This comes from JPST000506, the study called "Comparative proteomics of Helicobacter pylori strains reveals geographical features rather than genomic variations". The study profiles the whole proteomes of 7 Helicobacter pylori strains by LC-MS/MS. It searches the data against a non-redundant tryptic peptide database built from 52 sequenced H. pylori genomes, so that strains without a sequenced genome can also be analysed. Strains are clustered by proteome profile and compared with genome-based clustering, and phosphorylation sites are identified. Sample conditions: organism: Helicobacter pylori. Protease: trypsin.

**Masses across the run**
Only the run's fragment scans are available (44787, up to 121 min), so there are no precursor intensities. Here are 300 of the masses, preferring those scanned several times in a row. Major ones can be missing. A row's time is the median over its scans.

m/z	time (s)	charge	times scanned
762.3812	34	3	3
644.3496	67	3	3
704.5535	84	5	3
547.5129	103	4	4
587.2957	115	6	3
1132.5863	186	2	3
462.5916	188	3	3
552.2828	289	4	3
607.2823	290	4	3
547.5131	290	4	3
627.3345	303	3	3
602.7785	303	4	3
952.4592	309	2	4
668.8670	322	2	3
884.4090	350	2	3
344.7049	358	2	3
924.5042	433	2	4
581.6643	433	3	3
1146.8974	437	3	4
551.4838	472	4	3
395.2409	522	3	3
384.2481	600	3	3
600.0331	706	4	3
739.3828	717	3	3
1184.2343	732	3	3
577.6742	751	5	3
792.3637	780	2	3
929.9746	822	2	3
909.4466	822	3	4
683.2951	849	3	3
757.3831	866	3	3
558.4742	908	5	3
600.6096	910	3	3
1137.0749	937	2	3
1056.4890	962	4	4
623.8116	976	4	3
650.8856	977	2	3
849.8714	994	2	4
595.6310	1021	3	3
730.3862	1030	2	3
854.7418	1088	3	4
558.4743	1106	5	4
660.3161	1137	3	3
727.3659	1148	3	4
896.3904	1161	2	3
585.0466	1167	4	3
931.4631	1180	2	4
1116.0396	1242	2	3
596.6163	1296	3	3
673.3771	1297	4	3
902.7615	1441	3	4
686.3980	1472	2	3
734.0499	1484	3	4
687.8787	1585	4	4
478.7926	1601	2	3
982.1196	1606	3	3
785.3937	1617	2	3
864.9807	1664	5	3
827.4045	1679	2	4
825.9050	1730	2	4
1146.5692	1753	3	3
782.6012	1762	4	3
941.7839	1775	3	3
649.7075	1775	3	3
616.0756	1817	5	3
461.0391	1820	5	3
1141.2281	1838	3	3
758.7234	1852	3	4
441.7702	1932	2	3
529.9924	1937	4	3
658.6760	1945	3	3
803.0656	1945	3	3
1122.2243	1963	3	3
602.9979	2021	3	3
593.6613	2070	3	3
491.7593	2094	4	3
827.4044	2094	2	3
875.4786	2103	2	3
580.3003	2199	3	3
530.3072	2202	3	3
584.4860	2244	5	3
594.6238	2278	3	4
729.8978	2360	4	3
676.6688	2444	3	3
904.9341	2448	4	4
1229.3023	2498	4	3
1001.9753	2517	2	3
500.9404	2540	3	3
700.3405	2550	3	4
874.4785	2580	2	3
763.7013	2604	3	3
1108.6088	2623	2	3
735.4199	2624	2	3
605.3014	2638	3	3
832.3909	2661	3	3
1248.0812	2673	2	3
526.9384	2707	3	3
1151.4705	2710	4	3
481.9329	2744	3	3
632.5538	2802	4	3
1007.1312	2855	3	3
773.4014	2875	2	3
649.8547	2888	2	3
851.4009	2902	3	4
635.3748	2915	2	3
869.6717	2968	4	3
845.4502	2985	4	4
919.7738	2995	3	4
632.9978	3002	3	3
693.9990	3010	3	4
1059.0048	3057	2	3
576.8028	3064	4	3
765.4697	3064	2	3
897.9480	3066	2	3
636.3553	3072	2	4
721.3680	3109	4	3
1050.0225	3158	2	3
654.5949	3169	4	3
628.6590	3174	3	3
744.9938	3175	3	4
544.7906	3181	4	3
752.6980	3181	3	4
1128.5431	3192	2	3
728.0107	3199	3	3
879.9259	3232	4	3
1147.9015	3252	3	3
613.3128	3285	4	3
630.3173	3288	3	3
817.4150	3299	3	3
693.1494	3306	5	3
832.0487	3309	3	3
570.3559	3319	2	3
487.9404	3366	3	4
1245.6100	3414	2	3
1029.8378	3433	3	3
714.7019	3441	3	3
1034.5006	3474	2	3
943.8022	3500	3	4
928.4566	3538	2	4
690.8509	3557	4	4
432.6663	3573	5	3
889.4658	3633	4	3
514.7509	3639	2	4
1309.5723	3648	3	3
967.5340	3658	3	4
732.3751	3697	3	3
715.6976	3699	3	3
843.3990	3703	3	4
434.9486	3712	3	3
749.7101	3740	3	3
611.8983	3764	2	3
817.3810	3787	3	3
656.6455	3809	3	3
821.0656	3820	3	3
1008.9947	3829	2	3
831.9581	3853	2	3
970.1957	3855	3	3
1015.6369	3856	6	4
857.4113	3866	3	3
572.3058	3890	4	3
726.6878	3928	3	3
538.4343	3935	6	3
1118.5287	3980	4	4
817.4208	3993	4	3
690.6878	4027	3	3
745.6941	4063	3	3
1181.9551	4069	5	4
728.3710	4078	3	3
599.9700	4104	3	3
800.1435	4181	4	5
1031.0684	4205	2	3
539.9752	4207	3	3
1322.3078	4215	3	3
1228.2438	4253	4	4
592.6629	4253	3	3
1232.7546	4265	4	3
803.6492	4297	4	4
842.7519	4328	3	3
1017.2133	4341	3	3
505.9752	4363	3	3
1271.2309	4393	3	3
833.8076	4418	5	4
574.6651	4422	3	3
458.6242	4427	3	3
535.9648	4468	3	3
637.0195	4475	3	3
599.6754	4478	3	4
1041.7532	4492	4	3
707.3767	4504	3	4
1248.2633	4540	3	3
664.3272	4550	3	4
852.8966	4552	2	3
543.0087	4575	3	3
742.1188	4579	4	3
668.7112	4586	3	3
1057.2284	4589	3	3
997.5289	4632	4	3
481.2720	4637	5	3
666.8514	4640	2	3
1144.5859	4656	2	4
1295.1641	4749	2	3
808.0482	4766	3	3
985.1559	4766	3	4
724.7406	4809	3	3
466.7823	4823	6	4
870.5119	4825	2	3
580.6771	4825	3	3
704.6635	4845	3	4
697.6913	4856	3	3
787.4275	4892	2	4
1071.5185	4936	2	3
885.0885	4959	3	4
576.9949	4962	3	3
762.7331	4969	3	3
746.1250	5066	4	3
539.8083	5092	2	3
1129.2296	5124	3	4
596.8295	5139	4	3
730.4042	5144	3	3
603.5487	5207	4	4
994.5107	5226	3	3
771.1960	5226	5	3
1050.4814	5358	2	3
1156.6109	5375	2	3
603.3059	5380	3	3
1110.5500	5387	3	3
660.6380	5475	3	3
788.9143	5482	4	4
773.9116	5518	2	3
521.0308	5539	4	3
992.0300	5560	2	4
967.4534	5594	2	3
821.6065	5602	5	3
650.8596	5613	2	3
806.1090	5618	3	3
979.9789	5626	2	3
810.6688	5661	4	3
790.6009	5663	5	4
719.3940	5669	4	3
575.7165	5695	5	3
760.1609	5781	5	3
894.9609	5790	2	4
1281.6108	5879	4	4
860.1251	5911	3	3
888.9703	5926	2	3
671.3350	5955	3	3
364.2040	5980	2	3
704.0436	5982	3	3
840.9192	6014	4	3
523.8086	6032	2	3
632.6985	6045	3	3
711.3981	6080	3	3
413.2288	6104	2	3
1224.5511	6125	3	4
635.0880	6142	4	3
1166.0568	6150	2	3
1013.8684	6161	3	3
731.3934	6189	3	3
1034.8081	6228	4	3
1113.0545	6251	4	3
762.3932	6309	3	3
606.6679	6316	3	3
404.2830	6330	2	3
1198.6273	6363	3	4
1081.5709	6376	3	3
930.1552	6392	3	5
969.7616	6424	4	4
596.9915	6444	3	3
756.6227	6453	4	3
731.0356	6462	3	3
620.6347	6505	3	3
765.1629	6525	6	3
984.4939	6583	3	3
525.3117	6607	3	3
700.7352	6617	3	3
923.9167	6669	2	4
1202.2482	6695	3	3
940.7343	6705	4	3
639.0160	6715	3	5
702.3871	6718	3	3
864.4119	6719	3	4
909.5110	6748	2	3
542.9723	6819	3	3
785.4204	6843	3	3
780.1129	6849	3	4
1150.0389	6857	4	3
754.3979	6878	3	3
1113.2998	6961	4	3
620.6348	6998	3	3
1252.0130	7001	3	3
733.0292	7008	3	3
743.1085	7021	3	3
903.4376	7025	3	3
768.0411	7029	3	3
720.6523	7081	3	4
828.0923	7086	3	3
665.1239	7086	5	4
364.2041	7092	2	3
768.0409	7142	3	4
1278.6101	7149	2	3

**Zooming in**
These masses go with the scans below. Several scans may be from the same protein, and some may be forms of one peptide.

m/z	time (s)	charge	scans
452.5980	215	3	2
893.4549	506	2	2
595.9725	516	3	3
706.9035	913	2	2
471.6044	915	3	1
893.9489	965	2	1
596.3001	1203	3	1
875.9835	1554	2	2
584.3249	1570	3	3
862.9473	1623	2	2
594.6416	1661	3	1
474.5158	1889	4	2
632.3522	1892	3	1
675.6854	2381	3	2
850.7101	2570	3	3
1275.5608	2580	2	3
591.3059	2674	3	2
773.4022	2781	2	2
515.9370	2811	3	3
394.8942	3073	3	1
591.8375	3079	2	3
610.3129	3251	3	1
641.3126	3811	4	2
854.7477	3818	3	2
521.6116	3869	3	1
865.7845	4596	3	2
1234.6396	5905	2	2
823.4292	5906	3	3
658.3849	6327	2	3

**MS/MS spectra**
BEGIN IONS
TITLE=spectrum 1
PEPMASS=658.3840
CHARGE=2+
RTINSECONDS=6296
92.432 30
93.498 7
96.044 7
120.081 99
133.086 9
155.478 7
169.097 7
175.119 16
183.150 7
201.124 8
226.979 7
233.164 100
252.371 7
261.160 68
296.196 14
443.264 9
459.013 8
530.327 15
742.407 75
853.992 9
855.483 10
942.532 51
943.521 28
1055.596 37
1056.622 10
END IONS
Fragment assignments:
a(2): 233.164
imm F: 120.081
y(6): 742.407
b(2): 261.160
y(8): 942.532
y(9): 1055.596
y(8) iso1: 943.521
y(1): 175.119
y(4): 530.327
y(7): 855.483
b(4)-18: 443.264
internal IS: 201.124
Proposed peptide: IFISLPDLLER
P(correct): 0.99
From: ATP-dependent metallopeptidase FtsH/Yme1/Tma family protein (EC574_00480, A0A438ZPZ5)

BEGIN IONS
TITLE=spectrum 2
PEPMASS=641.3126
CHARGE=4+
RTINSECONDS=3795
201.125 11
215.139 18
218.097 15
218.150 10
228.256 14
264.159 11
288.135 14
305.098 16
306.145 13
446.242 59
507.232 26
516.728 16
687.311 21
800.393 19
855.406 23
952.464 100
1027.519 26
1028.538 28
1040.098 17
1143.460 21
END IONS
Fragment assignments:
y(9): 952.464
y(4): 446.242
b(9) iso1: 1028.538
internal PSNAH: 507.232
b(9): 1027.519
y(8): 855.406
b(6): 687.311
b(7): 800.393
internal FSA-18: 288.135
internal FSA: 306.145
y(2)-17: 201.125
y(2): 218.150
Proposed peptide: SFVHESLLNMFSAFPSNAHPMAK
P(correct): 0.90
From: Citrate synthase (gltA, Q9ZN37)

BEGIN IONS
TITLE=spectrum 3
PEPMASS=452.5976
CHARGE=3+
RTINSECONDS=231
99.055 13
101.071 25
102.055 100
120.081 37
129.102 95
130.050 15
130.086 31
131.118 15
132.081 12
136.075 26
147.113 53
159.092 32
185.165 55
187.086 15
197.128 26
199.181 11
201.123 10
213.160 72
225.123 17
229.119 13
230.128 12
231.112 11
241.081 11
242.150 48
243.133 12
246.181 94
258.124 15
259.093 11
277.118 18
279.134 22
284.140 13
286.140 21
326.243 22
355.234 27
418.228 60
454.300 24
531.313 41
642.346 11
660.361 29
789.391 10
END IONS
Fragment assignments:
imm E: 102.055
y(1)-18: 129.102
y(2): 246.181
b(2): 213.160
y(4): 418.228
a(2): 185.165
y(1): 147.113
internal LQ: 242.150
y(5): 531.313
y(1)-17: 130.086
y(6): 660.361
internal LLQ: 355.234
imm Q: 101.071
b(4): 454.300
b(3): 326.243
internal IGD: 286.140
internal LE-18: 225.123
internal LE: 243.133
internal EE-18: 241.081
y(6)-18: 642.346
internal EE: 259.093
y(7): 789.391
Proposed peptide: VLLQLEEIGDVK
P(correct): 0.50
Other possibilities: VLIQLEEIGDVK, 0.50
These differ only by I and L, which have the same mass.
From: Citrate synthase (gltA, Q9ZN37)

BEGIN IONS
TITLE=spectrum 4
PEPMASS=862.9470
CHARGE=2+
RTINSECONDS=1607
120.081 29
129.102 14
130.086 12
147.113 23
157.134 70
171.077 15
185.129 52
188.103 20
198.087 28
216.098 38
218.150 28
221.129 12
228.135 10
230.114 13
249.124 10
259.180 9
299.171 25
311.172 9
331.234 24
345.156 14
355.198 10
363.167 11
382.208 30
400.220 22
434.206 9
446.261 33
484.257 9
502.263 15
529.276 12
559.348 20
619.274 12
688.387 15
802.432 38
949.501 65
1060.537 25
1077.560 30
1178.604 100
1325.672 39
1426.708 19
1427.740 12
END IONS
Fragment assignments:
y(10): 1178.604
a(2): 157.134
y(8): 949.501
b(2): 185.129
y(11): 1325.672
internal NT: 216.098
y(7): 802.432
y(4): 446.261
b(4)-18: 382.208
y(9): 1077.560
imm F: 120.081
internal NT-18: 198.087
y(2): 218.150
b(3): 299.171
y(9)-17: 1060.537
y(3): 331.234
y(1): 147.113
b(4): 400.220
internal NT-28: 188.103
y(5): 559.348
y(6): 688.387
internal NTF-18: 345.156
y(1)-18: 129.102
internal TQ: 230.114
b(5)-18: 529.276
y(1)-17: 130.086
internal TF-28: 221.129
internal NTF: 363.167
internal TF: 249.124
internal LN: 228.135
Proposed peptide: ALNTFTQFNELDLAK
P(correct): 0.99
From: ATP-dependent nuclease subunit B (HK440_02265, A0AAE7DTI2)

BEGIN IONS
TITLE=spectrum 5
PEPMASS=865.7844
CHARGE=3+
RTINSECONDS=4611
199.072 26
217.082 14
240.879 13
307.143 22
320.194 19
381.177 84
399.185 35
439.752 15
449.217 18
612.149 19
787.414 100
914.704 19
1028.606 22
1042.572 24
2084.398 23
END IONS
Fragment assignments:
y(7): 787.414
b(4)-18: 399.185
b(2)-18: 199.072
y(2): 307.143
y(4): 449.217
b(2): 217.082
Proposed peptide: ESLSVLYEEQLEFLKPQIAAC[Carbamidomethyl]K
P(correct): 0.60
From: ATP-dependent metallopeptidase FtsH/Yme1/Tma family protein (EC574_00480, A0A438ZPZ5), if the peptide is right

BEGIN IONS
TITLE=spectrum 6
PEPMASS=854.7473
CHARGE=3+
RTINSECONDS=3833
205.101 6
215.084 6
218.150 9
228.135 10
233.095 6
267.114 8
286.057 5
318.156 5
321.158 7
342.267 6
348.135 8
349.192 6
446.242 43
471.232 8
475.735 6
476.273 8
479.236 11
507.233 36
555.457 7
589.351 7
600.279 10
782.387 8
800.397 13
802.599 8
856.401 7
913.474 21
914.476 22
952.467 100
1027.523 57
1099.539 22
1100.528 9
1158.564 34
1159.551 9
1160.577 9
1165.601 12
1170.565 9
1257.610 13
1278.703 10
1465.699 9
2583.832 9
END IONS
The same neutral mass as scan 2, at another charge. Shared peaks include scan 2's b(7), b(9), y(2), y(4) and y(9).
Fragment assignments:
y(9): 952.467
b(9): 1027.523
y(4): 446.242
internal PSNAH: 507.233
b(10): 1158.564
y(10): 1099.539
b(8) iso1: 914.476
b(8): 913.474
b(7): 800.397
y(12): 1257.610
internal LN: 228.135
b(5): 600.279
y(11): 1170.565
b(10) iso1: 1159.551
y(2): 218.150
y(10) iso1: 1100.528
b(7)-18: 782.387
b(4): 471.232
internal HE: 267.114
y(3): 349.192
Proposed peptide: SFVHESLLNMFSAFPSNAHPMAK
P(correct): 0.99
From: Citrate synthase (gltA, Q9ZN37)

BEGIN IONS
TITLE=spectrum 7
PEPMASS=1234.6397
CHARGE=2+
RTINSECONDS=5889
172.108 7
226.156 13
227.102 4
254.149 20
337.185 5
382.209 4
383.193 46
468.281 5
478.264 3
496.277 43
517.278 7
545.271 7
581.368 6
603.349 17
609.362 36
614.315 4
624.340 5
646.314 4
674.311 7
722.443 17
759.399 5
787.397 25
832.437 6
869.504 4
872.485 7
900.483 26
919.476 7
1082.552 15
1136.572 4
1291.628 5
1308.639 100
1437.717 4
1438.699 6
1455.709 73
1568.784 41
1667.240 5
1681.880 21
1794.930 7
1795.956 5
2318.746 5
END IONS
Fragment assignments:
y(12): 1308.639
y(13): 1455.709
internal PGVE: 383.193
internal PGVEL: 496.277
y(14): 1568.784
internal PGVELI: 609.362
b(9): 900.483
b(8): 787.397
y(15): 1681.880
internal PGV: 254.149
y(6): 603.349
y(10): 1082.552
b(6): 545.271
a(6): 517.278
a(9): 872.485
y(16): 1794.930
b(7): 674.311
y(9): 919.476
y(8): 832.437
y(13)-17: 1438.699
a(8): 759.399
y(12)-17: 1291.628
y(16) iso1: 1795.956
internal PE: 227.102
y(12)-17^2+: 646.314
y(13)-18: 1437.717
Proposed peptide: AGYPGVELIIFPEYSTQGLNTAK
P(correct): 0.90
From: Formamidase (amiF, O25836)

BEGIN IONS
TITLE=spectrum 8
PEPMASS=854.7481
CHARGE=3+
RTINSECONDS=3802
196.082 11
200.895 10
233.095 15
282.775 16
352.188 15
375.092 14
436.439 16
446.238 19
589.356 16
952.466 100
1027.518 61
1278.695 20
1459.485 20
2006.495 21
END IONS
Same neutral mass as scan 2, at another charge and at about the same time. The peaks in common include that scan's b(9), y(4) and y(9).
Fragment assignments:
y(9): 952.466
b(9): 1027.518
y(4): 446.238
Proposed peptide: SFVHESLLNMFSAFPSNAHPMAK
P(correct): 0.60
From: Citrate synthase (gltA, Q9ZN37), if the peptide is right

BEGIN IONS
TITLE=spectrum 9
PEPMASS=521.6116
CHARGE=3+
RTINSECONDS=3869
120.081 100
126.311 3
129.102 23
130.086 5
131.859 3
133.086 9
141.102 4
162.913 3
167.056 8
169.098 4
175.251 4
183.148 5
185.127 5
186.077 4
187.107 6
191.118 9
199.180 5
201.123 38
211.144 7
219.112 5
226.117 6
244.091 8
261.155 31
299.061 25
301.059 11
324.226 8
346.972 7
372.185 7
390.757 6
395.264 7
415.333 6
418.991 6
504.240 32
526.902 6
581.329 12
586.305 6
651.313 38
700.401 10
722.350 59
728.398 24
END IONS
Fragment assignments:
imm F: 120.081
y(6): 722.350
y(5): 651.313
y(4): 504.240
y(2): 261.155
b(7): 728.398
y(1)-18: 129.102
b(6): 581.329
a(7): 700.401
internal AF-28: 191.118
internal PLL: 324.226
internal NE: 244.091
b(4): 395.264
y(3)-18: 372.185
internal PL: 211.144
internal IA: 185.127
internal PL-28: 183.148
y(1)-17: 130.086
internal AF: 219.112
a(2): 141.102
b(2): 169.098
Proposed peptide: APLLGEFIAFNENK
P(correct): 0.50
Other possibilities: APILGEFIAFNENK, 0.50
These differ only by I and L, which have the same mass.
From: ATP-dependent metallopeptidase FtsH/Yme1/Tma family protein (EC574_00480, A0A438ZPZ5)

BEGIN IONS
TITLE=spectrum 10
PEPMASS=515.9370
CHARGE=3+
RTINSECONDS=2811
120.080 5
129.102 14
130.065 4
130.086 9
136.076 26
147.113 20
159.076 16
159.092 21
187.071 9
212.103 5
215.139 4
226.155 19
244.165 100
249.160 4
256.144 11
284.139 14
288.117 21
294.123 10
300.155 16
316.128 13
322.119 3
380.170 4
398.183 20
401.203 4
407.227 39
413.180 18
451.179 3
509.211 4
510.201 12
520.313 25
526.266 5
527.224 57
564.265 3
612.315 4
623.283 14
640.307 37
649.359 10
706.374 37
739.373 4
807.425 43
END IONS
Fragment assignments:
y(2): 244.165
b(4): 527.224
y(7): 807.425
y(3): 407.227
b(5): 640.307
y(6): 706.374
imm Y: 136.076
y(4): 520.313
imm W: 159.092
internal TGE: 288.117
y(1): 147.113
b(3): 398.183
y(2)-18: 226.155
internal PWE: 413.180
internal TG: 159.076
internal GEI: 300.155
internal PW: 284.139
b(5)-17: 623.283
y(1)-18: 129.102
internal WE: 316.128
b(4)-17: 510.201
internal PW-28: 256.144
y(5): 649.359
internal GE: 187.071
y(1)-17: 130.086
b(2): 212.103
internal PWEI: 526.266
internal TGEI: 401.203
a(5): 612.315
b(6): 739.373
b(4)-18: 509.211
b(3)-18: 380.170
Proposed peptide: NPWEIVTGEIYPK
P(correct): 0.99
From: Formamidase (amiF, O25836)

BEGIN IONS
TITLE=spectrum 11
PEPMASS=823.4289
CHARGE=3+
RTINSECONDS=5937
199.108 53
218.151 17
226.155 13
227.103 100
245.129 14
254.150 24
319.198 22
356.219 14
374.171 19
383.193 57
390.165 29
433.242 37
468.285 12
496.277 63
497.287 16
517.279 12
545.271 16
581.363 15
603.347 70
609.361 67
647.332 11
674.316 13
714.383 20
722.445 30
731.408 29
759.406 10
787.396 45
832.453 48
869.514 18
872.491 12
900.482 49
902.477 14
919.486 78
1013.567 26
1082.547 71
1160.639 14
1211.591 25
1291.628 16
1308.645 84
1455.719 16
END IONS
Same neutral mass as scan 7, in a different charge state. Recurring here: scan 7's b(8), b(9), y(6), y(8), y(9), y(10), y(12) and y(13).
Fragment assignments:
internal PE: 227.103
y(12): 1308.645
y(9): 919.486
y(10): 1082.547
y(6): 603.347
internal PGVELI: 609.361
internal PGVEL: 496.277
internal PGVE: 383.193
internal PE-28: 199.108
b(9): 900.482
y(8): 832.453
b(8): 787.396
y(4): 433.242
y(7): 731.408
internal PEY: 390.165
b(10): 1013.567
y(11): 1211.591
internal PGV: 254.150
y(3): 319.198
y(7)-17: 714.383
internal FPE: 374.171
y(2): 218.151
b(6): 545.271
internal PGVEL iso1: 497.287
y(13): 1455.719
y(12)-17: 1291.628
internal ELI: 356.219
b(11): 1160.639
internal FP: 245.129
b(7): 674.316
a(9): 872.491
a(6): 517.279
a(8): 759.406
Proposed peptide: AGYPGVELIIFPEYSTQGLNTAK
P(correct): 0.99
From: Formamidase (amiF, O25836)

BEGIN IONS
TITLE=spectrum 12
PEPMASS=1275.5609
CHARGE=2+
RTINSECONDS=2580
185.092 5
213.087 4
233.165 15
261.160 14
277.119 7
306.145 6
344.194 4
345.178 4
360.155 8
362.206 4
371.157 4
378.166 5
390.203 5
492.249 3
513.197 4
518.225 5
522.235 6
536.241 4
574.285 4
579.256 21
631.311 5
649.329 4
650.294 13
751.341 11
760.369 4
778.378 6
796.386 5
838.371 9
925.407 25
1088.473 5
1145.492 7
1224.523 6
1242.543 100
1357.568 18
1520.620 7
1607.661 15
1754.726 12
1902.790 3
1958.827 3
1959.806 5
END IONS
Fragment assignments:
y(12): 1242.543
y(9): 925.407
y(5): 579.256
y(13): 1357.568
y(15): 1607.661
a(2): 233.165
b(2): 261.160
y(6): 650.294
y(16): 1754.726
y(7): 751.341
y(8): 838.371
internal FET-18: 360.155
y(14): 1520.620
y(11): 1145.492
internal FE: 277.119
internal TGF: 306.145
b(7)-18: 778.378
y(4): 522.235
y(12)-18: 1224.523
b(6)-18: 631.311
b(3): 390.203
y(10): 1088.473
b(7): 796.386
internal DP-28: 185.092
y(18) iso1: 1959.806
internal FET: 378.166
y(3): 362.206
y(3)-18: 344.194
b(5)-18: 574.285
internal DP: 213.087
internal FSYD: 513.197
y(3)-17: 345.178
y(18): 1958.827
Proposed peptide: LFETTGFFSYDPGYSSTAGC[Carbamidomethyl]QSK
P(correct): 0.99
From: Citrate synthase (gltA, Q9ZN37)

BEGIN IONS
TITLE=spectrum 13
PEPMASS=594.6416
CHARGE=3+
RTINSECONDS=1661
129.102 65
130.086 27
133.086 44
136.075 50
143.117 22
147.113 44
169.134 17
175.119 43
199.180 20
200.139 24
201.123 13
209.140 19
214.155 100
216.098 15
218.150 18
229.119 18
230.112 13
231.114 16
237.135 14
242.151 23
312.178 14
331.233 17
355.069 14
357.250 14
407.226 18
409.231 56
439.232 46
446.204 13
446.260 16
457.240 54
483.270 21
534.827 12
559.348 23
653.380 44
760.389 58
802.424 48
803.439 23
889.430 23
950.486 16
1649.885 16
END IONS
Against scan 4, the neutral mass is about 57.02 Da heavier. The peaks in common include that scan's y(1), y(2), y(3), y(4), y(5) and y(7). Moved by the same mass: scan 4's b(2) to 242.151, b(4) to 457.240.
Fragment assignments:
a(2): 214.155
y(1)-18: 129.102
b(4): 457.240
y(7): 802.424
b(4)-18: 439.232
y(1): 147.113
y(1)-17: 130.086
y(2)-18: 200.139
y(7) iso1: 803.439
b(2): 242.151
y(5): 559.348
y(2): 218.150
y(3): 331.233
y(4): 446.260
y(2)-17: 201.123
Proposed peptide: [Carbamidomethyl]-ALNTFTQFNELDLAK
P(correct): 0.75
From: ATP-dependent nuclease subunit B (HK440_02265, A0AAE7DTI2), if the peptide is right

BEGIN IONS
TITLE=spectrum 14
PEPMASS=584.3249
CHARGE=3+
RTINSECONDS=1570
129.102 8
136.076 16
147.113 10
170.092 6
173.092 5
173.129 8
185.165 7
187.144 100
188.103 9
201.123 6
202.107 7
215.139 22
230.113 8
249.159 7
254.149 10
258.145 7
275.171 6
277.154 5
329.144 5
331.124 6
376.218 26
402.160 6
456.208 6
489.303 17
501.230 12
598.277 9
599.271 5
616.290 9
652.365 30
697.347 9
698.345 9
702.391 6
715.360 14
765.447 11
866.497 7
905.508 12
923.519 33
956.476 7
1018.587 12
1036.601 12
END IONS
Fragment assignments:
a(2): 187.144
y(8): 923.519
y(5): 652.365
y(3): 376.218
b(2): 215.139
y(4): 489.303
imm Y: 136.076
b(7): 715.360
y(8)-18: 905.508
y(9)-18: 1018.587
y(9): 1036.601
y(6): 765.447
y(1): 147.113
b(6)-18: 598.277
b(7)-18: 697.347
b(6): 616.290
internal TQ: 230.113
y(1)-18: 129.102
internal LY-28: 249.159
y(7): 866.497
y(2)-17: 258.145
internal TDN: 331.124
y(2): 275.171
internal ATDN: 402.160
internal AT: 173.092
internal DNV: 329.144
b(6)-17: 599.271
internal LY: 277.154
Proposed peptide: TIATDNVLGTLYLTQK
P(correct): 0.99
From: ATP-dependent nuclease subunit B (HK440_02265, A0AAE7DTI2)

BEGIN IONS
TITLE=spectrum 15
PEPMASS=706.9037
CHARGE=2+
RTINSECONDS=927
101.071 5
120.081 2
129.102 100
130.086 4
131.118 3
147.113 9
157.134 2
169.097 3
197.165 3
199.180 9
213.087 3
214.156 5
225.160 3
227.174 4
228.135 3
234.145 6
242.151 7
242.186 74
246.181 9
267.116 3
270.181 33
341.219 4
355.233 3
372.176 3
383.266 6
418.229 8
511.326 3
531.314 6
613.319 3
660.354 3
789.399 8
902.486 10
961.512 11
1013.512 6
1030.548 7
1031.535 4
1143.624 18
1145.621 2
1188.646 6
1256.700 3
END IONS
Fragment assignments:
a(1): 129.102
a(2): 242.186
b(2): 270.181
y(10): 1143.624
y(8): 902.486
internal LL-28: 199.180
y(2): 246.181
y(1): 147.113
y(4): 418.229
y(7): 789.399
y(9): 1030.548
internal LQ: 242.151
y(5): 531.314
y(9)-17: 1013.512
b(3): 383.266
imm Q: 101.071
internal LQ-28: 214.156
y(1)-17: 130.086
internal LL: 227.174
y(9) iso1: 1031.535
y(6): 660.354
internal LEE: 372.176
b(4): 511.326
internal LLQ: 355.233
y(11): 1256.700
Proposed peptide: [Carbamidomethyl]-VLLQLEEIGDVK
P(correct): 0.45
Other possibilities: [Carbamidomethyl]-VLIQLEEIGDVK, 0.45
These differ only by I and L, which have the same mass.
From: Citrate synthase (gltA, Q9ZN37)

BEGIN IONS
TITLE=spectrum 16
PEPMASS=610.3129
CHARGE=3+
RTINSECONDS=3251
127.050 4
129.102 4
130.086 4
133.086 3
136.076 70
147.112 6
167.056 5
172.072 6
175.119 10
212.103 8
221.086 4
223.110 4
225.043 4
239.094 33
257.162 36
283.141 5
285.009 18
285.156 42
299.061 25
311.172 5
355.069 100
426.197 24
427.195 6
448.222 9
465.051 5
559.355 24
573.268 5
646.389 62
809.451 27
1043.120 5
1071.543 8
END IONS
Fragment assignments:
imm Y: 136.076
y(6): 646.389
b(2): 285.156
a(2): 257.162
y(7): 809.451
y(5): 559.355
internal PNVD: 426.197
y(1): 175.119
b(3): 448.222
y(9): 1071.543
internal PN: 212.103
internal PNVD iso1: 427.195
b(1): 172.072
internal PNV: 311.172
internal PNVDF: 573.268
Proposed peptide: [Carbamidomethyl]-NLYPNVDFYSGTILR
P(correct): 0.85
From: Citrate synthase (gltA, Q9ZN37)

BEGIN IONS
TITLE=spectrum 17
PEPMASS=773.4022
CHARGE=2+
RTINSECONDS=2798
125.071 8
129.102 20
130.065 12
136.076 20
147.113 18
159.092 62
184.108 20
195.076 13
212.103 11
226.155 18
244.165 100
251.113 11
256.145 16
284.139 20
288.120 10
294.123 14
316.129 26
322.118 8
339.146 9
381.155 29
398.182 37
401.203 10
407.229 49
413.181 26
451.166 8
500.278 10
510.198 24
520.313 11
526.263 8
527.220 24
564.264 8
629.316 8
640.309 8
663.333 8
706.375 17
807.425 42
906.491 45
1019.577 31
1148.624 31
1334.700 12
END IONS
The same neutral mass as scan 10, at another charge and at about the same time. The peaks in common include that scan's b(4), b(5), y(1), y(2), y(3), y(4), y(6) and y(7).
Fragment assignments:
y(2): 244.165
imm W: 159.092
y(3): 407.229
y(8): 906.491
y(7): 807.425
b(3): 398.182
y(10): 1148.624
y(9): 1019.577
b(3)-17: 381.155
internal PWE: 413.181
internal WE: 316.129
b(4): 527.220
b(4)-17: 510.198
a(2): 184.108
internal PW: 284.139
y(1)-18: 129.102
imm Y: 136.076
y(1): 147.113
y(2)-18: 226.155
y(6): 706.375
internal PW-28: 256.145
b(2)-17: 195.076
y(11): 1334.700
b(2): 212.103
y(4): 520.313
internal TGE: 288.120
internal TGEI: 401.203
b(5): 640.309
internal PWEI: 526.263
Proposed peptide: NPWEIVTGEIYPK
P(correct): 0.99
From: Formamidase (amiF, O25836)

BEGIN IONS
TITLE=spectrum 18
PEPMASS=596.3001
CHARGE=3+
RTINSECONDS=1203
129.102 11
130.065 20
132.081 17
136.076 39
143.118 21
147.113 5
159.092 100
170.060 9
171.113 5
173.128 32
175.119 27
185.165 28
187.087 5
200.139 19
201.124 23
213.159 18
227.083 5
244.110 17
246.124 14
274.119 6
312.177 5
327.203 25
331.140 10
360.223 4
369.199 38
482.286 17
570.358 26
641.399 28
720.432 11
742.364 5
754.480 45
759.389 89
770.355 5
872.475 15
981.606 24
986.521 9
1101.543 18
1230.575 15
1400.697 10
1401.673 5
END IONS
Fragment assignments:
imm W: 159.092
y(6): 759.389
imm Y: 136.076
y(3): 369.199
a(2): 173.128
y(1): 175.119
b(2): 201.124
internal GL-28: 143.118
y(9): 1101.543
y(4): 482.286
internal WG: 244.110
y(10): 1230.575
y(7): 872.475
internal SW-28: 246.124
internal SWG: 331.140
y(12): 1400.697
y(8): 986.521
internal SW: 274.119
internal GL: 171.113
y(2): 312.177
y(6)-17: 742.364
b(12)-17: 1401.673
Proposed peptide: LSWGLEN[Deamidated]NIYNLGHR
P(correct): 0.90
Other possibilities: LSWGLENN[Deamidated]IYNLGHR, 0.10
The fragments leave the site open.
From: Formamidase (amiF, O25836)

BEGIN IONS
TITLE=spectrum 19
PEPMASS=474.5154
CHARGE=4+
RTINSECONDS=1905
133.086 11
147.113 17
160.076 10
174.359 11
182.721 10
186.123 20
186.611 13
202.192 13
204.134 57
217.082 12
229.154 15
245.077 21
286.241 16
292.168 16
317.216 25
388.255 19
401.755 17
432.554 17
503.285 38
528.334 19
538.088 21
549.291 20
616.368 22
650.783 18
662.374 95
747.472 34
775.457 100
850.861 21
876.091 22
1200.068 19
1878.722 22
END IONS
Fragment assignments:
b(7): 775.457
b(6): 662.374
y(2): 204.134
y(5): 503.285
a(7): 747.472
y(3): 317.216
y(6): 616.368
internal DE: 245.077
b(5): 549.291
y(2)-18: 186.123
y(4): 388.255
y(1): 147.113
internal DE-28: 217.082
Proposed peptide: RHAPSIIFIDEIDALGK
P(correct): 0.99
From: ATP-dependent metallopeptidase FtsH/Yme1/Tma family protein (EC574_00480, A0A438ZPZ5)

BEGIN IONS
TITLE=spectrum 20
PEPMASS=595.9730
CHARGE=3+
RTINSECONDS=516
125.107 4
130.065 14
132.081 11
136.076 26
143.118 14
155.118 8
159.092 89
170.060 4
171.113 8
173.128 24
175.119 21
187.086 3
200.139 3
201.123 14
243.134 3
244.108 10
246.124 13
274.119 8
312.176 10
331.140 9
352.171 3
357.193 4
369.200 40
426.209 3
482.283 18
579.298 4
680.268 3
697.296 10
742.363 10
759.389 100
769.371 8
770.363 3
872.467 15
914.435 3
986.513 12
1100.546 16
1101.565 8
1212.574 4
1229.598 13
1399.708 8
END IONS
Compared with scan 18, this peptide measures about 0.98 Da lighter. The peaks in common include that scan's b(2), y(1), y(2), y(3), y(4), y(6), y(7) and y(8). Moved by the same mass: that scan's y(9) to 1100.546, y(10) to 1229.598, y(12) to 1399.708.
Fragment assignments:
y(6): 759.389
imm W: 159.092
y(3): 369.200
imm Y: 136.076
a(2): 173.128
y(1): 175.119
y(4): 482.283
y(9): 1100.546
y(7): 872.467
b(2): 201.123
internal GL-28: 143.118
y(10): 1229.598
internal SW-28: 246.124
y(8): 986.513
y(2): 312.176
internal WG: 244.108
y(6)-17: 742.363
internal SWG: 331.140
internal GL: 171.113
y(9) iso1: 1101.565
y(12): 1399.708
internal SW: 274.119
y(10)-17: 1212.574
internal WGL: 357.193
y(5)-17: 579.298
internal LE: 243.134
y(3)-17: 352.171
b(4)-18: 426.209
b(8): 914.435
Proposed peptide: LSWGLENNIYNLGHR
P(correct): 0.99
From: Formamidase (amiF, O25836)

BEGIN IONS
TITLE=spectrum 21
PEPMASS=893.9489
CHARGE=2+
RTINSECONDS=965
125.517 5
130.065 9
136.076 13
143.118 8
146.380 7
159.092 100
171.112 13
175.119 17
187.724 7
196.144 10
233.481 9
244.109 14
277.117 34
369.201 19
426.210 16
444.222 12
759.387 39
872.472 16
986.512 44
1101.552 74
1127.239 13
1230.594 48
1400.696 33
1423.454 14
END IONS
Same neutral mass as scan 18, at another charge, but 4 min earlier. Recurring here: scan 18's y(1), y(3), y(6), y(7), y(8), y(9), y(10) and y(12).
Fragment assignments:
imm W: 159.092
y(9): 1101.552
y(10): 1230.594
y(8): 986.512
y(6): 759.387
y(12): 1400.696
y(3): 369.201
y(1): 175.119
y(7): 872.472
b(4)-18: 426.210
internal WG: 244.109
internal GL: 171.112
imm Y: 136.076
b(4): 444.222
internal GL-28: 143.118
Proposed peptide: LSWGLEN[Deamidated]NIYNLGHR
P(correct): 0.95
From: Formamidase (amiF, O25836)

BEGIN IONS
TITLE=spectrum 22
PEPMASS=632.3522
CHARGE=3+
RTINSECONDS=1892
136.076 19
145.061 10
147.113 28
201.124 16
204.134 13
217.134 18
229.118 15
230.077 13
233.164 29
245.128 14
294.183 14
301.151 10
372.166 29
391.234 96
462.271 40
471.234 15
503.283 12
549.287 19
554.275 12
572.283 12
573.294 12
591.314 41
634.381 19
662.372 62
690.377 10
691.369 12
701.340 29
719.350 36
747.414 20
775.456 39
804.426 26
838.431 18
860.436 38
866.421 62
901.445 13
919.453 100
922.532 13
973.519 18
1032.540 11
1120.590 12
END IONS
Same neutral mass as scan 19, in a different charge state and at about the same time. The peaks in common include scan 19's b(5), b(6), b(7), y(1), y(2) and y(5).
Fragment assignments:
b(6): 662.372
b(7): 775.456
y(8): 860.436
y(1): 147.113
a(6): 634.381
b(5): 549.287
y(9): 973.519
y(2): 204.134
b(8): 922.532
y(10): 1120.590
y(5): 503.283
Proposed peptide: RHAPSIIFIDEIDALGK
P(correct): 0.99
From: ATP-dependent metallopeptidase FtsH/Yme1/Tma family protein (EC574_00480, A0A438ZPZ5)

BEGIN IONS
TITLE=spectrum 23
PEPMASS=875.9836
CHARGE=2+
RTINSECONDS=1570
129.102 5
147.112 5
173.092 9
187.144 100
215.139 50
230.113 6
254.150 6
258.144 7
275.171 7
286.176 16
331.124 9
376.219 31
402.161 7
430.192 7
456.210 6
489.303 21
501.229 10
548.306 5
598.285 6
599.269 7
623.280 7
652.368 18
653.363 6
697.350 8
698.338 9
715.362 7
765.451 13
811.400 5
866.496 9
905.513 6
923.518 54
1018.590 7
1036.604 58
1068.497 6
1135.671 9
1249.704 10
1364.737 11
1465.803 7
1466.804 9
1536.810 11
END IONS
Same neutral mass as scan 14, in a different charge state and at about the same time. The peaks in common include scan 14's y(2), y(3), y(4), y(5), y(6), y(7), y(8) and y(9).
Fragment assignments:
a(2): 187.144
y(9): 1036.604
y(8): 923.518
b(2): 215.139
y(3): 376.219
y(4): 489.303
y(5): 652.368
b(3): 286.176
y(6): 765.451
y(12): 1364.737
y(11): 1249.704
y(10): 1135.671
internal AT: 173.092
y(7): 866.496
internal TDN: 331.124
b(7)-17: 698.338
b(7)-18: 697.350
y(2): 275.171
y(2)-17: 258.144
internal TDNV: 430.192
y(9)-18: 1018.590
b(7): 715.362
b(6)-17: 599.269
internal ATDN: 402.161
y(5) iso1: 653.363
b(6)-18: 598.285
internal TQ: 230.113
y(8)-18: 905.513
y(1): 147.112
y(1)-18: 129.102
Proposed peptide: TIATDNVLGTLYLTQK
P(correct): 0.99
From: ATP-dependent nuclease subunit B (HK440_02265, A0AAE7DTI2)

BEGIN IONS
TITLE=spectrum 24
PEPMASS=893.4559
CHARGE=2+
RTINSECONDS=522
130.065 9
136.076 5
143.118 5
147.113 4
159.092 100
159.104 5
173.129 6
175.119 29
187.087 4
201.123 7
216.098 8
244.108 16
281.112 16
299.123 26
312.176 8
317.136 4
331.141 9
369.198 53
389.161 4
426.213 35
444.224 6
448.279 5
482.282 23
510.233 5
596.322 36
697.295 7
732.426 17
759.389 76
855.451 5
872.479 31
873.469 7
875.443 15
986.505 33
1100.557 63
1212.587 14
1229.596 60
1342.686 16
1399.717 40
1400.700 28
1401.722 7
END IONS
The same neutral mass as scan 20, in a different charge state and at about the same time. Recurring here: that scan's y(3), y(4), y(6), y(7), y(8), y(9), y(10) and y(12).
Fragment assignments:
imm W: 159.092
y(6): 759.389
y(9): 1100.557
y(10): 1229.596
y(3): 369.198
y(12): 1399.717
y(5): 596.322
b(4)-18: 426.213
y(8): 986.505
y(7): 872.479
y(1): 175.119
b(12)-17: 1400.700
y(4): 482.282
internal WG: 244.108
y(11): 1342.686
y(10)-17: 1212.587
internal SWG: 331.141
y(2): 312.176
y(7) iso1: 873.469
b(12)-17 iso1: 1401.722
b(2): 201.123
a(2): 173.129
b(4): 444.224
y(7)-17: 855.451
imm Y: 136.076
Proposed peptide: LSWGLENNIYNLGHR
P(correct): 0.99
From: Formamidase (amiF, O25836)

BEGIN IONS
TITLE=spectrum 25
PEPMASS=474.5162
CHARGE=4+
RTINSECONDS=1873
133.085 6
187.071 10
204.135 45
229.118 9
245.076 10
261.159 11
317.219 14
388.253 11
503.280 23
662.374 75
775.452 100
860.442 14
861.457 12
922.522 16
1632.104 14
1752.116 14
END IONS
The same neutral mass as scan 22, at another charge and at about the same time. The peaks in common include that scan's b(6), b(7), b(8), y(2), y(5) and y(8).
Fragment assignments:
b(7): 775.452
b(6): 662.374
y(2): 204.135
y(5): 503.280
b(8): 922.522
y(3): 317.219
y(8): 860.442
y(16)-17^2+: 861.457
y(4): 388.253
internal IF: 261.159
internal DE: 245.076
internal DA: 187.071
internal ID: 229.118
Proposed peptide: RHAPSIIFIDEIDALGK
P(correct): 0.99
From: ATP-dependent metallopeptidase FtsH/Yme1/Tma family protein (EC574_00480, A0A438ZPZ5)

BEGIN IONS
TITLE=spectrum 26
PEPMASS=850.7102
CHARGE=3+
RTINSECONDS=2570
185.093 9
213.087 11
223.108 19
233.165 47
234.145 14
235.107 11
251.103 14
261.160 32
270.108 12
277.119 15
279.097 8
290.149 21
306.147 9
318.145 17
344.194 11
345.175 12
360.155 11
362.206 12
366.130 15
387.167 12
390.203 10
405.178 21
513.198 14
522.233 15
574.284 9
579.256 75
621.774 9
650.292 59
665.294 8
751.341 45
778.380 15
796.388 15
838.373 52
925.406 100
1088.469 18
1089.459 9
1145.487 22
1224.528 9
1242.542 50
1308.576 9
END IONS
Same neutral mass as scan 12, at another charge and at about the same time. Shared peaks include scan 12's y(5), y(6), y(7), y(8), y(9), y(10), y(11) and y(12).
Fragment assignments:
y(9): 925.406
y(5): 579.256
y(6): 650.292
y(8): 838.373
y(12): 1242.542
a(2): 233.165
y(7): 751.341
b(2): 261.160
y(11): 1145.487
internal PGYS: 405.178
internal SY-28: 223.108
y(10): 1088.469
internal PGY: 318.145
y(4): 522.233
b(7)-18: 778.380
b(7): 796.388
internal FE: 277.119
internal SYD: 366.130
internal SY: 251.103
internal FSYD: 513.198
y(2): 234.145
y(3)-17: 345.175
internal DPG: 270.108
y(3): 362.206
internal DP: 213.087
internal FS: 235.107
y(3)-18: 344.194
b(3): 390.203
b(11): 1308.576
b(5)-18: 574.284
internal DP-28: 185.093
y(12)-18: 1224.528
internal TGF: 306.147
y(12)^2+: 621.774
y(10) iso1: 1089.459
internal YD: 279.097
Proposed peptide: LFETTGFFSYDPGYSSTAGC[Carbamidomethyl]QSK
P(correct): 0.99
From: Citrate synthase (gltA, Q9ZN37)

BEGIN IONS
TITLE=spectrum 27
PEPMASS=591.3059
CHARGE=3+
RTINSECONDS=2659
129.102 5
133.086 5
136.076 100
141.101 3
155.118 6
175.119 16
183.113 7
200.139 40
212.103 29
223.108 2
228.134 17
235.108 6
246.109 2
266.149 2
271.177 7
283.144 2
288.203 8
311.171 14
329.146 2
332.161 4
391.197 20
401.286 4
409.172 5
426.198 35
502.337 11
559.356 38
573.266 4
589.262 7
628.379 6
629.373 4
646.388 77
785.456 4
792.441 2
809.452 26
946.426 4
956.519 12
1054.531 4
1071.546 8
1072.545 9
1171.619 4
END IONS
Relative to scan 16, this peptide measures about 57.02 Da lighter. The peaks in common include scan 16's y(1), y(5), y(6), y(7) and y(9). Shifted by that mass: that scan's b(2) to 228.134, b(3) to 391.197.
Fragment assignments:
imm Y: 136.076
y(6): 646.388
a(2): 200.139
y(5): 559.356
internal PNVD: 426.198
internal PN: 212.103
y(7): 809.452
b(3): 391.197
b(2): 228.134
y(1): 175.119
internal PNV: 311.171
y(8): 956.519
y(4): 502.337
y(9) iso1: 1072.545
y(9): 1071.546
y(2): 288.203
y(2)-17: 271.177
y(6)-18: 628.379
internal YSGT: 409.172
y(3): 401.286
b(8)-17: 946.426
internal PNVDF: 573.266
y(6)-18 iso1: 629.373
internal SGT: 246.109
internal NVD: 329.146
Proposed peptide: NLYPNVDFYSGTILR
P(correct): 0.99
From: Citrate synthase (gltA, Q9ZN37)

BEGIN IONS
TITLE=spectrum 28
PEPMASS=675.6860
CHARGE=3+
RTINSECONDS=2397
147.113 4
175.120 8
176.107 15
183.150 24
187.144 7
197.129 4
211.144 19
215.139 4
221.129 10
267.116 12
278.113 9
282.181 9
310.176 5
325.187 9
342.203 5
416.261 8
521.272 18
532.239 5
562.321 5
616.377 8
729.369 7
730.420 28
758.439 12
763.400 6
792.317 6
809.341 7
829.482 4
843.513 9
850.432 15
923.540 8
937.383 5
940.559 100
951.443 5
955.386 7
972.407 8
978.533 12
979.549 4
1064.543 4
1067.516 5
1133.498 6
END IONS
Fragment assignments:
y(8): 940.559
y(6): 730.420
internal LP-28: 183.150
internal LP: 211.144
internal PLN: 325.187
y(7): 843.513
internal NY: 278.113
b(8): 972.407
y(5): 616.377
y(8)-17: 923.540
y(1): 175.120
y(3): 416.261
b(8)-17: 955.386
b(7): 809.341
b(7)-17: 792.317
b(5): 532.239
Proposed peptide: TTTNNYNYLPLNSILQR
P(correct): 0.99
From: Outer membrane protein (HK440_04060, A0AAE7AR21)

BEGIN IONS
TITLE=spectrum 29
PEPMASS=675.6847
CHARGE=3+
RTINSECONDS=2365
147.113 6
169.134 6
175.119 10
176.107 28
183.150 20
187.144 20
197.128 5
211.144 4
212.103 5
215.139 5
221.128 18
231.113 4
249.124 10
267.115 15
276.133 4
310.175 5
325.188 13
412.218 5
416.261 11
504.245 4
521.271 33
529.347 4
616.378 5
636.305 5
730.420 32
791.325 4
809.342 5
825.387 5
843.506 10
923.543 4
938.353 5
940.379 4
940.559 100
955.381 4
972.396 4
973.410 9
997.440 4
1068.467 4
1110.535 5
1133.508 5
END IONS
Same precursor as scan 28. Recurring here: that scan's b(7), b(8), y(1), y(3), y(5), y(6), y(7) and y(8).
Fragment assignments:
y(8): 940.559
y(6): 730.420
internal LP-28: 183.150
internal PLN: 325.188
y(3): 416.261
y(1): 175.119
y(7): 843.506
internal PLNS: 412.218
y(5): 616.378
b(7): 809.342
b(7)-18: 791.325
internal LP: 211.144
b(8): 972.396
y(4): 529.347
b(9)-17: 1068.467
b(8)-17: 955.381
Proposed peptide: TTTNNYNYLPLNSILQR
P(correct): 0.99
From: Outer membrane protein (HK440_04060, A0AAE7AR21)

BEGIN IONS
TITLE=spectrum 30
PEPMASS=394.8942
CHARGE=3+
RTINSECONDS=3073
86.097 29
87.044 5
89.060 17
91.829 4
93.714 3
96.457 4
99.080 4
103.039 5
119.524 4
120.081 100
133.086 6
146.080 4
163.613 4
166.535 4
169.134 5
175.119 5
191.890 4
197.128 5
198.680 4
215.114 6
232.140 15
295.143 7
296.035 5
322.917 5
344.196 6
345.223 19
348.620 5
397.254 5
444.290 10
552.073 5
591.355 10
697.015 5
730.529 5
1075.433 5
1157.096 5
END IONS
Fragment assignments:
imm F: 120.081
imm L/I: 86.097
y(3): 345.223
y(2): 232.140
y(5): 591.355
y(4): 444.290
b(2): 295.143
y(2)-17: 215.114
internal PVF: 344.196
internal PV: 197.128
y(1): 175.119
internal PV-28: 169.134
Proposed peptide: FFTPVFVIGR
P(correct): 0.99
From: Citrate synthase (gltA, Q9ZN37)

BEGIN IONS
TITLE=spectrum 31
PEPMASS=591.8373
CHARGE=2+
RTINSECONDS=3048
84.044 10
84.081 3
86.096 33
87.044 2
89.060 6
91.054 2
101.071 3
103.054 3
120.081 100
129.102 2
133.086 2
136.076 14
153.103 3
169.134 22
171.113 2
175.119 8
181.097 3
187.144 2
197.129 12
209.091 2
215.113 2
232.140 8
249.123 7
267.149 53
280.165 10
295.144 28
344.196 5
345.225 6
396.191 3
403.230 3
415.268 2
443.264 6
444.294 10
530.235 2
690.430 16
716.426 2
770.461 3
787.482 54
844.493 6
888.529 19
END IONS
Same neutral mass as scan 30, in a different charge state and at about the same time. Shared peaks include that scan's b(2), y(1), y(2), y(3) and y(4).
Fragment assignments:
imm F: 120.081
y(7): 787.482
a(2): 267.149
imm L/I: 86.096
b(2): 295.144
internal PV-28: 169.134
y(8): 888.529
y(6): 690.430
internal PV: 197.129
y(4): 444.294
y(1): 175.119
y(2): 232.140
internal FT: 249.123
internal PVFV: 443.264
y(3): 345.225
internal PVF: 344.196
b(3): 396.191
y(7)-17: 770.461
internal IG: 171.113
y(2)-17: 215.113
Proposed peptide: FFTPVFVIGR
P(correct): 0.99
From: Citrate synthase (gltA, Q9ZN37)

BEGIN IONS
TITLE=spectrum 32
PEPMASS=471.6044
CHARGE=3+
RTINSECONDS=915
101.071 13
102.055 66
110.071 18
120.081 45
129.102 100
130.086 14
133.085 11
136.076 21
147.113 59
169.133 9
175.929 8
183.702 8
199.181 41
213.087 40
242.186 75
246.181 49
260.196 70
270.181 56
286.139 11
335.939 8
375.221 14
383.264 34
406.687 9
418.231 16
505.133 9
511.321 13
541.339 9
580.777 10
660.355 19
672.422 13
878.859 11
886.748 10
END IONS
Fragment assignments:
a(1): 129.102
a(2): 242.186
imm E: 102.055
y(1): 147.113
b(2): 270.181
y(2): 246.181
b(3): 383.264
y(6): 660.355
y(4): 418.231
y(1)-17: 130.086
b(4): 511.321
imm Q: 101.071
internal IGD: 286.139
Proposed peptide: [Carbamidomethyl]-VLLQLEEIGDVK
P(correct): 0.35
Other possibilities: [Carbamidomethyl]-VLIQLEEIGDVK, 0.35
These differ only by I and L, which have the same mass.
From: Citrate synthase (gltA, Q9ZN37), if the peptide is right

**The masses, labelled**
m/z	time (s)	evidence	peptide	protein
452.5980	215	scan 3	VLLQLEEIGDVK (I or L uncertain)	gltA
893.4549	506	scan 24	LSWGLENNIYNLGHR	amiF
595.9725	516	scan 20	LSWGLENNIYNLGHR	amiF
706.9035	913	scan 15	[Carbamidomethyl]-VLLQLEEIGDVK (I or L uncertain)	gltA
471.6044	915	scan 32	[Carbamidomethyl]-VLLQLEEIGDVK (only a guess)	gltA, if the peptide is right
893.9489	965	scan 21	LSWGLEN[Deamidated]NIYNLGHR	amiF
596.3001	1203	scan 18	LSWGLEN[Deamidated]NIYNLGHR (site uncertain)	amiF
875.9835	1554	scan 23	TIATDNVLGTLYLTQK	ATP-dependent nuclease subunit B (A0AAE7DTI2)
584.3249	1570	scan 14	TIATDNVLGTLYLTQK	ATP-dependent nuclease subunit B (A0AAE7DTI2)
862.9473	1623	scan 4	ALNTFTQFNELDLAK	ATP-dependent nuclease subunit B (A0AAE7DTI2)
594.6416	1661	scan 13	[Carbamidomethyl]-ALNTFTQFNELDLAK (uncertain)	ATP-dependent nuclease subunit B (A0AAE7DTI2), if the peptide is right
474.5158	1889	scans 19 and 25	RHAPSIIFIDEIDALGK	ATP-dependent metallopeptidase FtsH/Yme1/Tma family protein (A0A438ZPZ5)
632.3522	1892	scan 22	RHAPSIIFIDEIDALGK	ATP-dependent metallopeptidase FtsH/Yme1/Tma family protein (A0A438ZPZ5)
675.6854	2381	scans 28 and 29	TTTNNYNYLPLNSILQR	Outer membrane protein (A0AAE7AR21)
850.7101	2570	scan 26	LFETTGFFSYDPGYSSTAGC[Carbamidomethyl]QSK	gltA
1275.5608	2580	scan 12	LFETTGFFSYDPGYSSTAGC[Carbamidomethyl]QSK	gltA
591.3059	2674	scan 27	NLYPNVDFYSGTILR	gltA
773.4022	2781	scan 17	NPWEIVTGEIYPK	amiF
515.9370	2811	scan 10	NPWEIVTGEIYPK	amiF
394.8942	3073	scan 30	FFTPVFVIGR	gltA
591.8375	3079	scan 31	FFTPVFVIGR	gltA
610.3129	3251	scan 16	[Carbamidomethyl]-NLYPNVDFYSGTILR	gltA
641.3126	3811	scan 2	SFVHESLLNMFSAFPSNAHPMAK	gltA
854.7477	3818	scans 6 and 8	SFVHESLLNMFSAFPSNAHPMAK	gltA
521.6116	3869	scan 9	APLLGEFIAFNENK (I or L uncertain)	ATP-dependent metallopeptidase FtsH/Yme1/Tma family protein (A0A438ZPZ5)
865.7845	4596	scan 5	ESLSVLYEEQLEFLKPQIAAC[Carbamidomethyl]K (uncertain)	ATP-dependent metallopeptidase FtsH/Yme1/Tma family protein (A0A438ZPZ5), if the peptide is right
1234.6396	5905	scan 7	AGYPGVELIIFPEYSTQGLNTAK	amiF
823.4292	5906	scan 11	AGYPGVELIIFPEYSTQGLNTAK	amiF
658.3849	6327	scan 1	IFISLPDLLER	ATP-dependent metallopeptidase FtsH/Yme1/Tma family protein (A0A438ZPZ5)

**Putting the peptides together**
- Scans 1, 9, 19, 22 and 25: 3 peptides of ATP-dependent metallopeptidase FtsH/Yme1/Tma family protein (EC574_00480, A0A438ZPZ5). These scans cover residues 252-268, 324-334 and 436-449 of its 550 residues. Scan 5 may belong here too.
- Scans 2, 3, 6, 12, 15, 16, 26, 27, 30 and 31: 5 peptides of Citrate synthase (gltA, Q9ZN37). These scans cover residues 33-55, 112-134, 280-291, 366-380 and 388-397 of its 426 residues. Scans 8 and 32 may belong here too.
- Scans 4, 14 and 23: 2 peptides of ATP-dependent nuclease subunit B (HK440_02265, A0AAE7DTI2). These scans cover residues 130-145 and 204-218 of its 431 residues. Scan 13 may belong here too.
- Scans 7, 10, 11, 17, 18, 20, 21 and 24: 3 peptides of Formamidase (amiF, O25836). These scans cover residues 48-70, 249-261 and 268-282 of its 334 residues.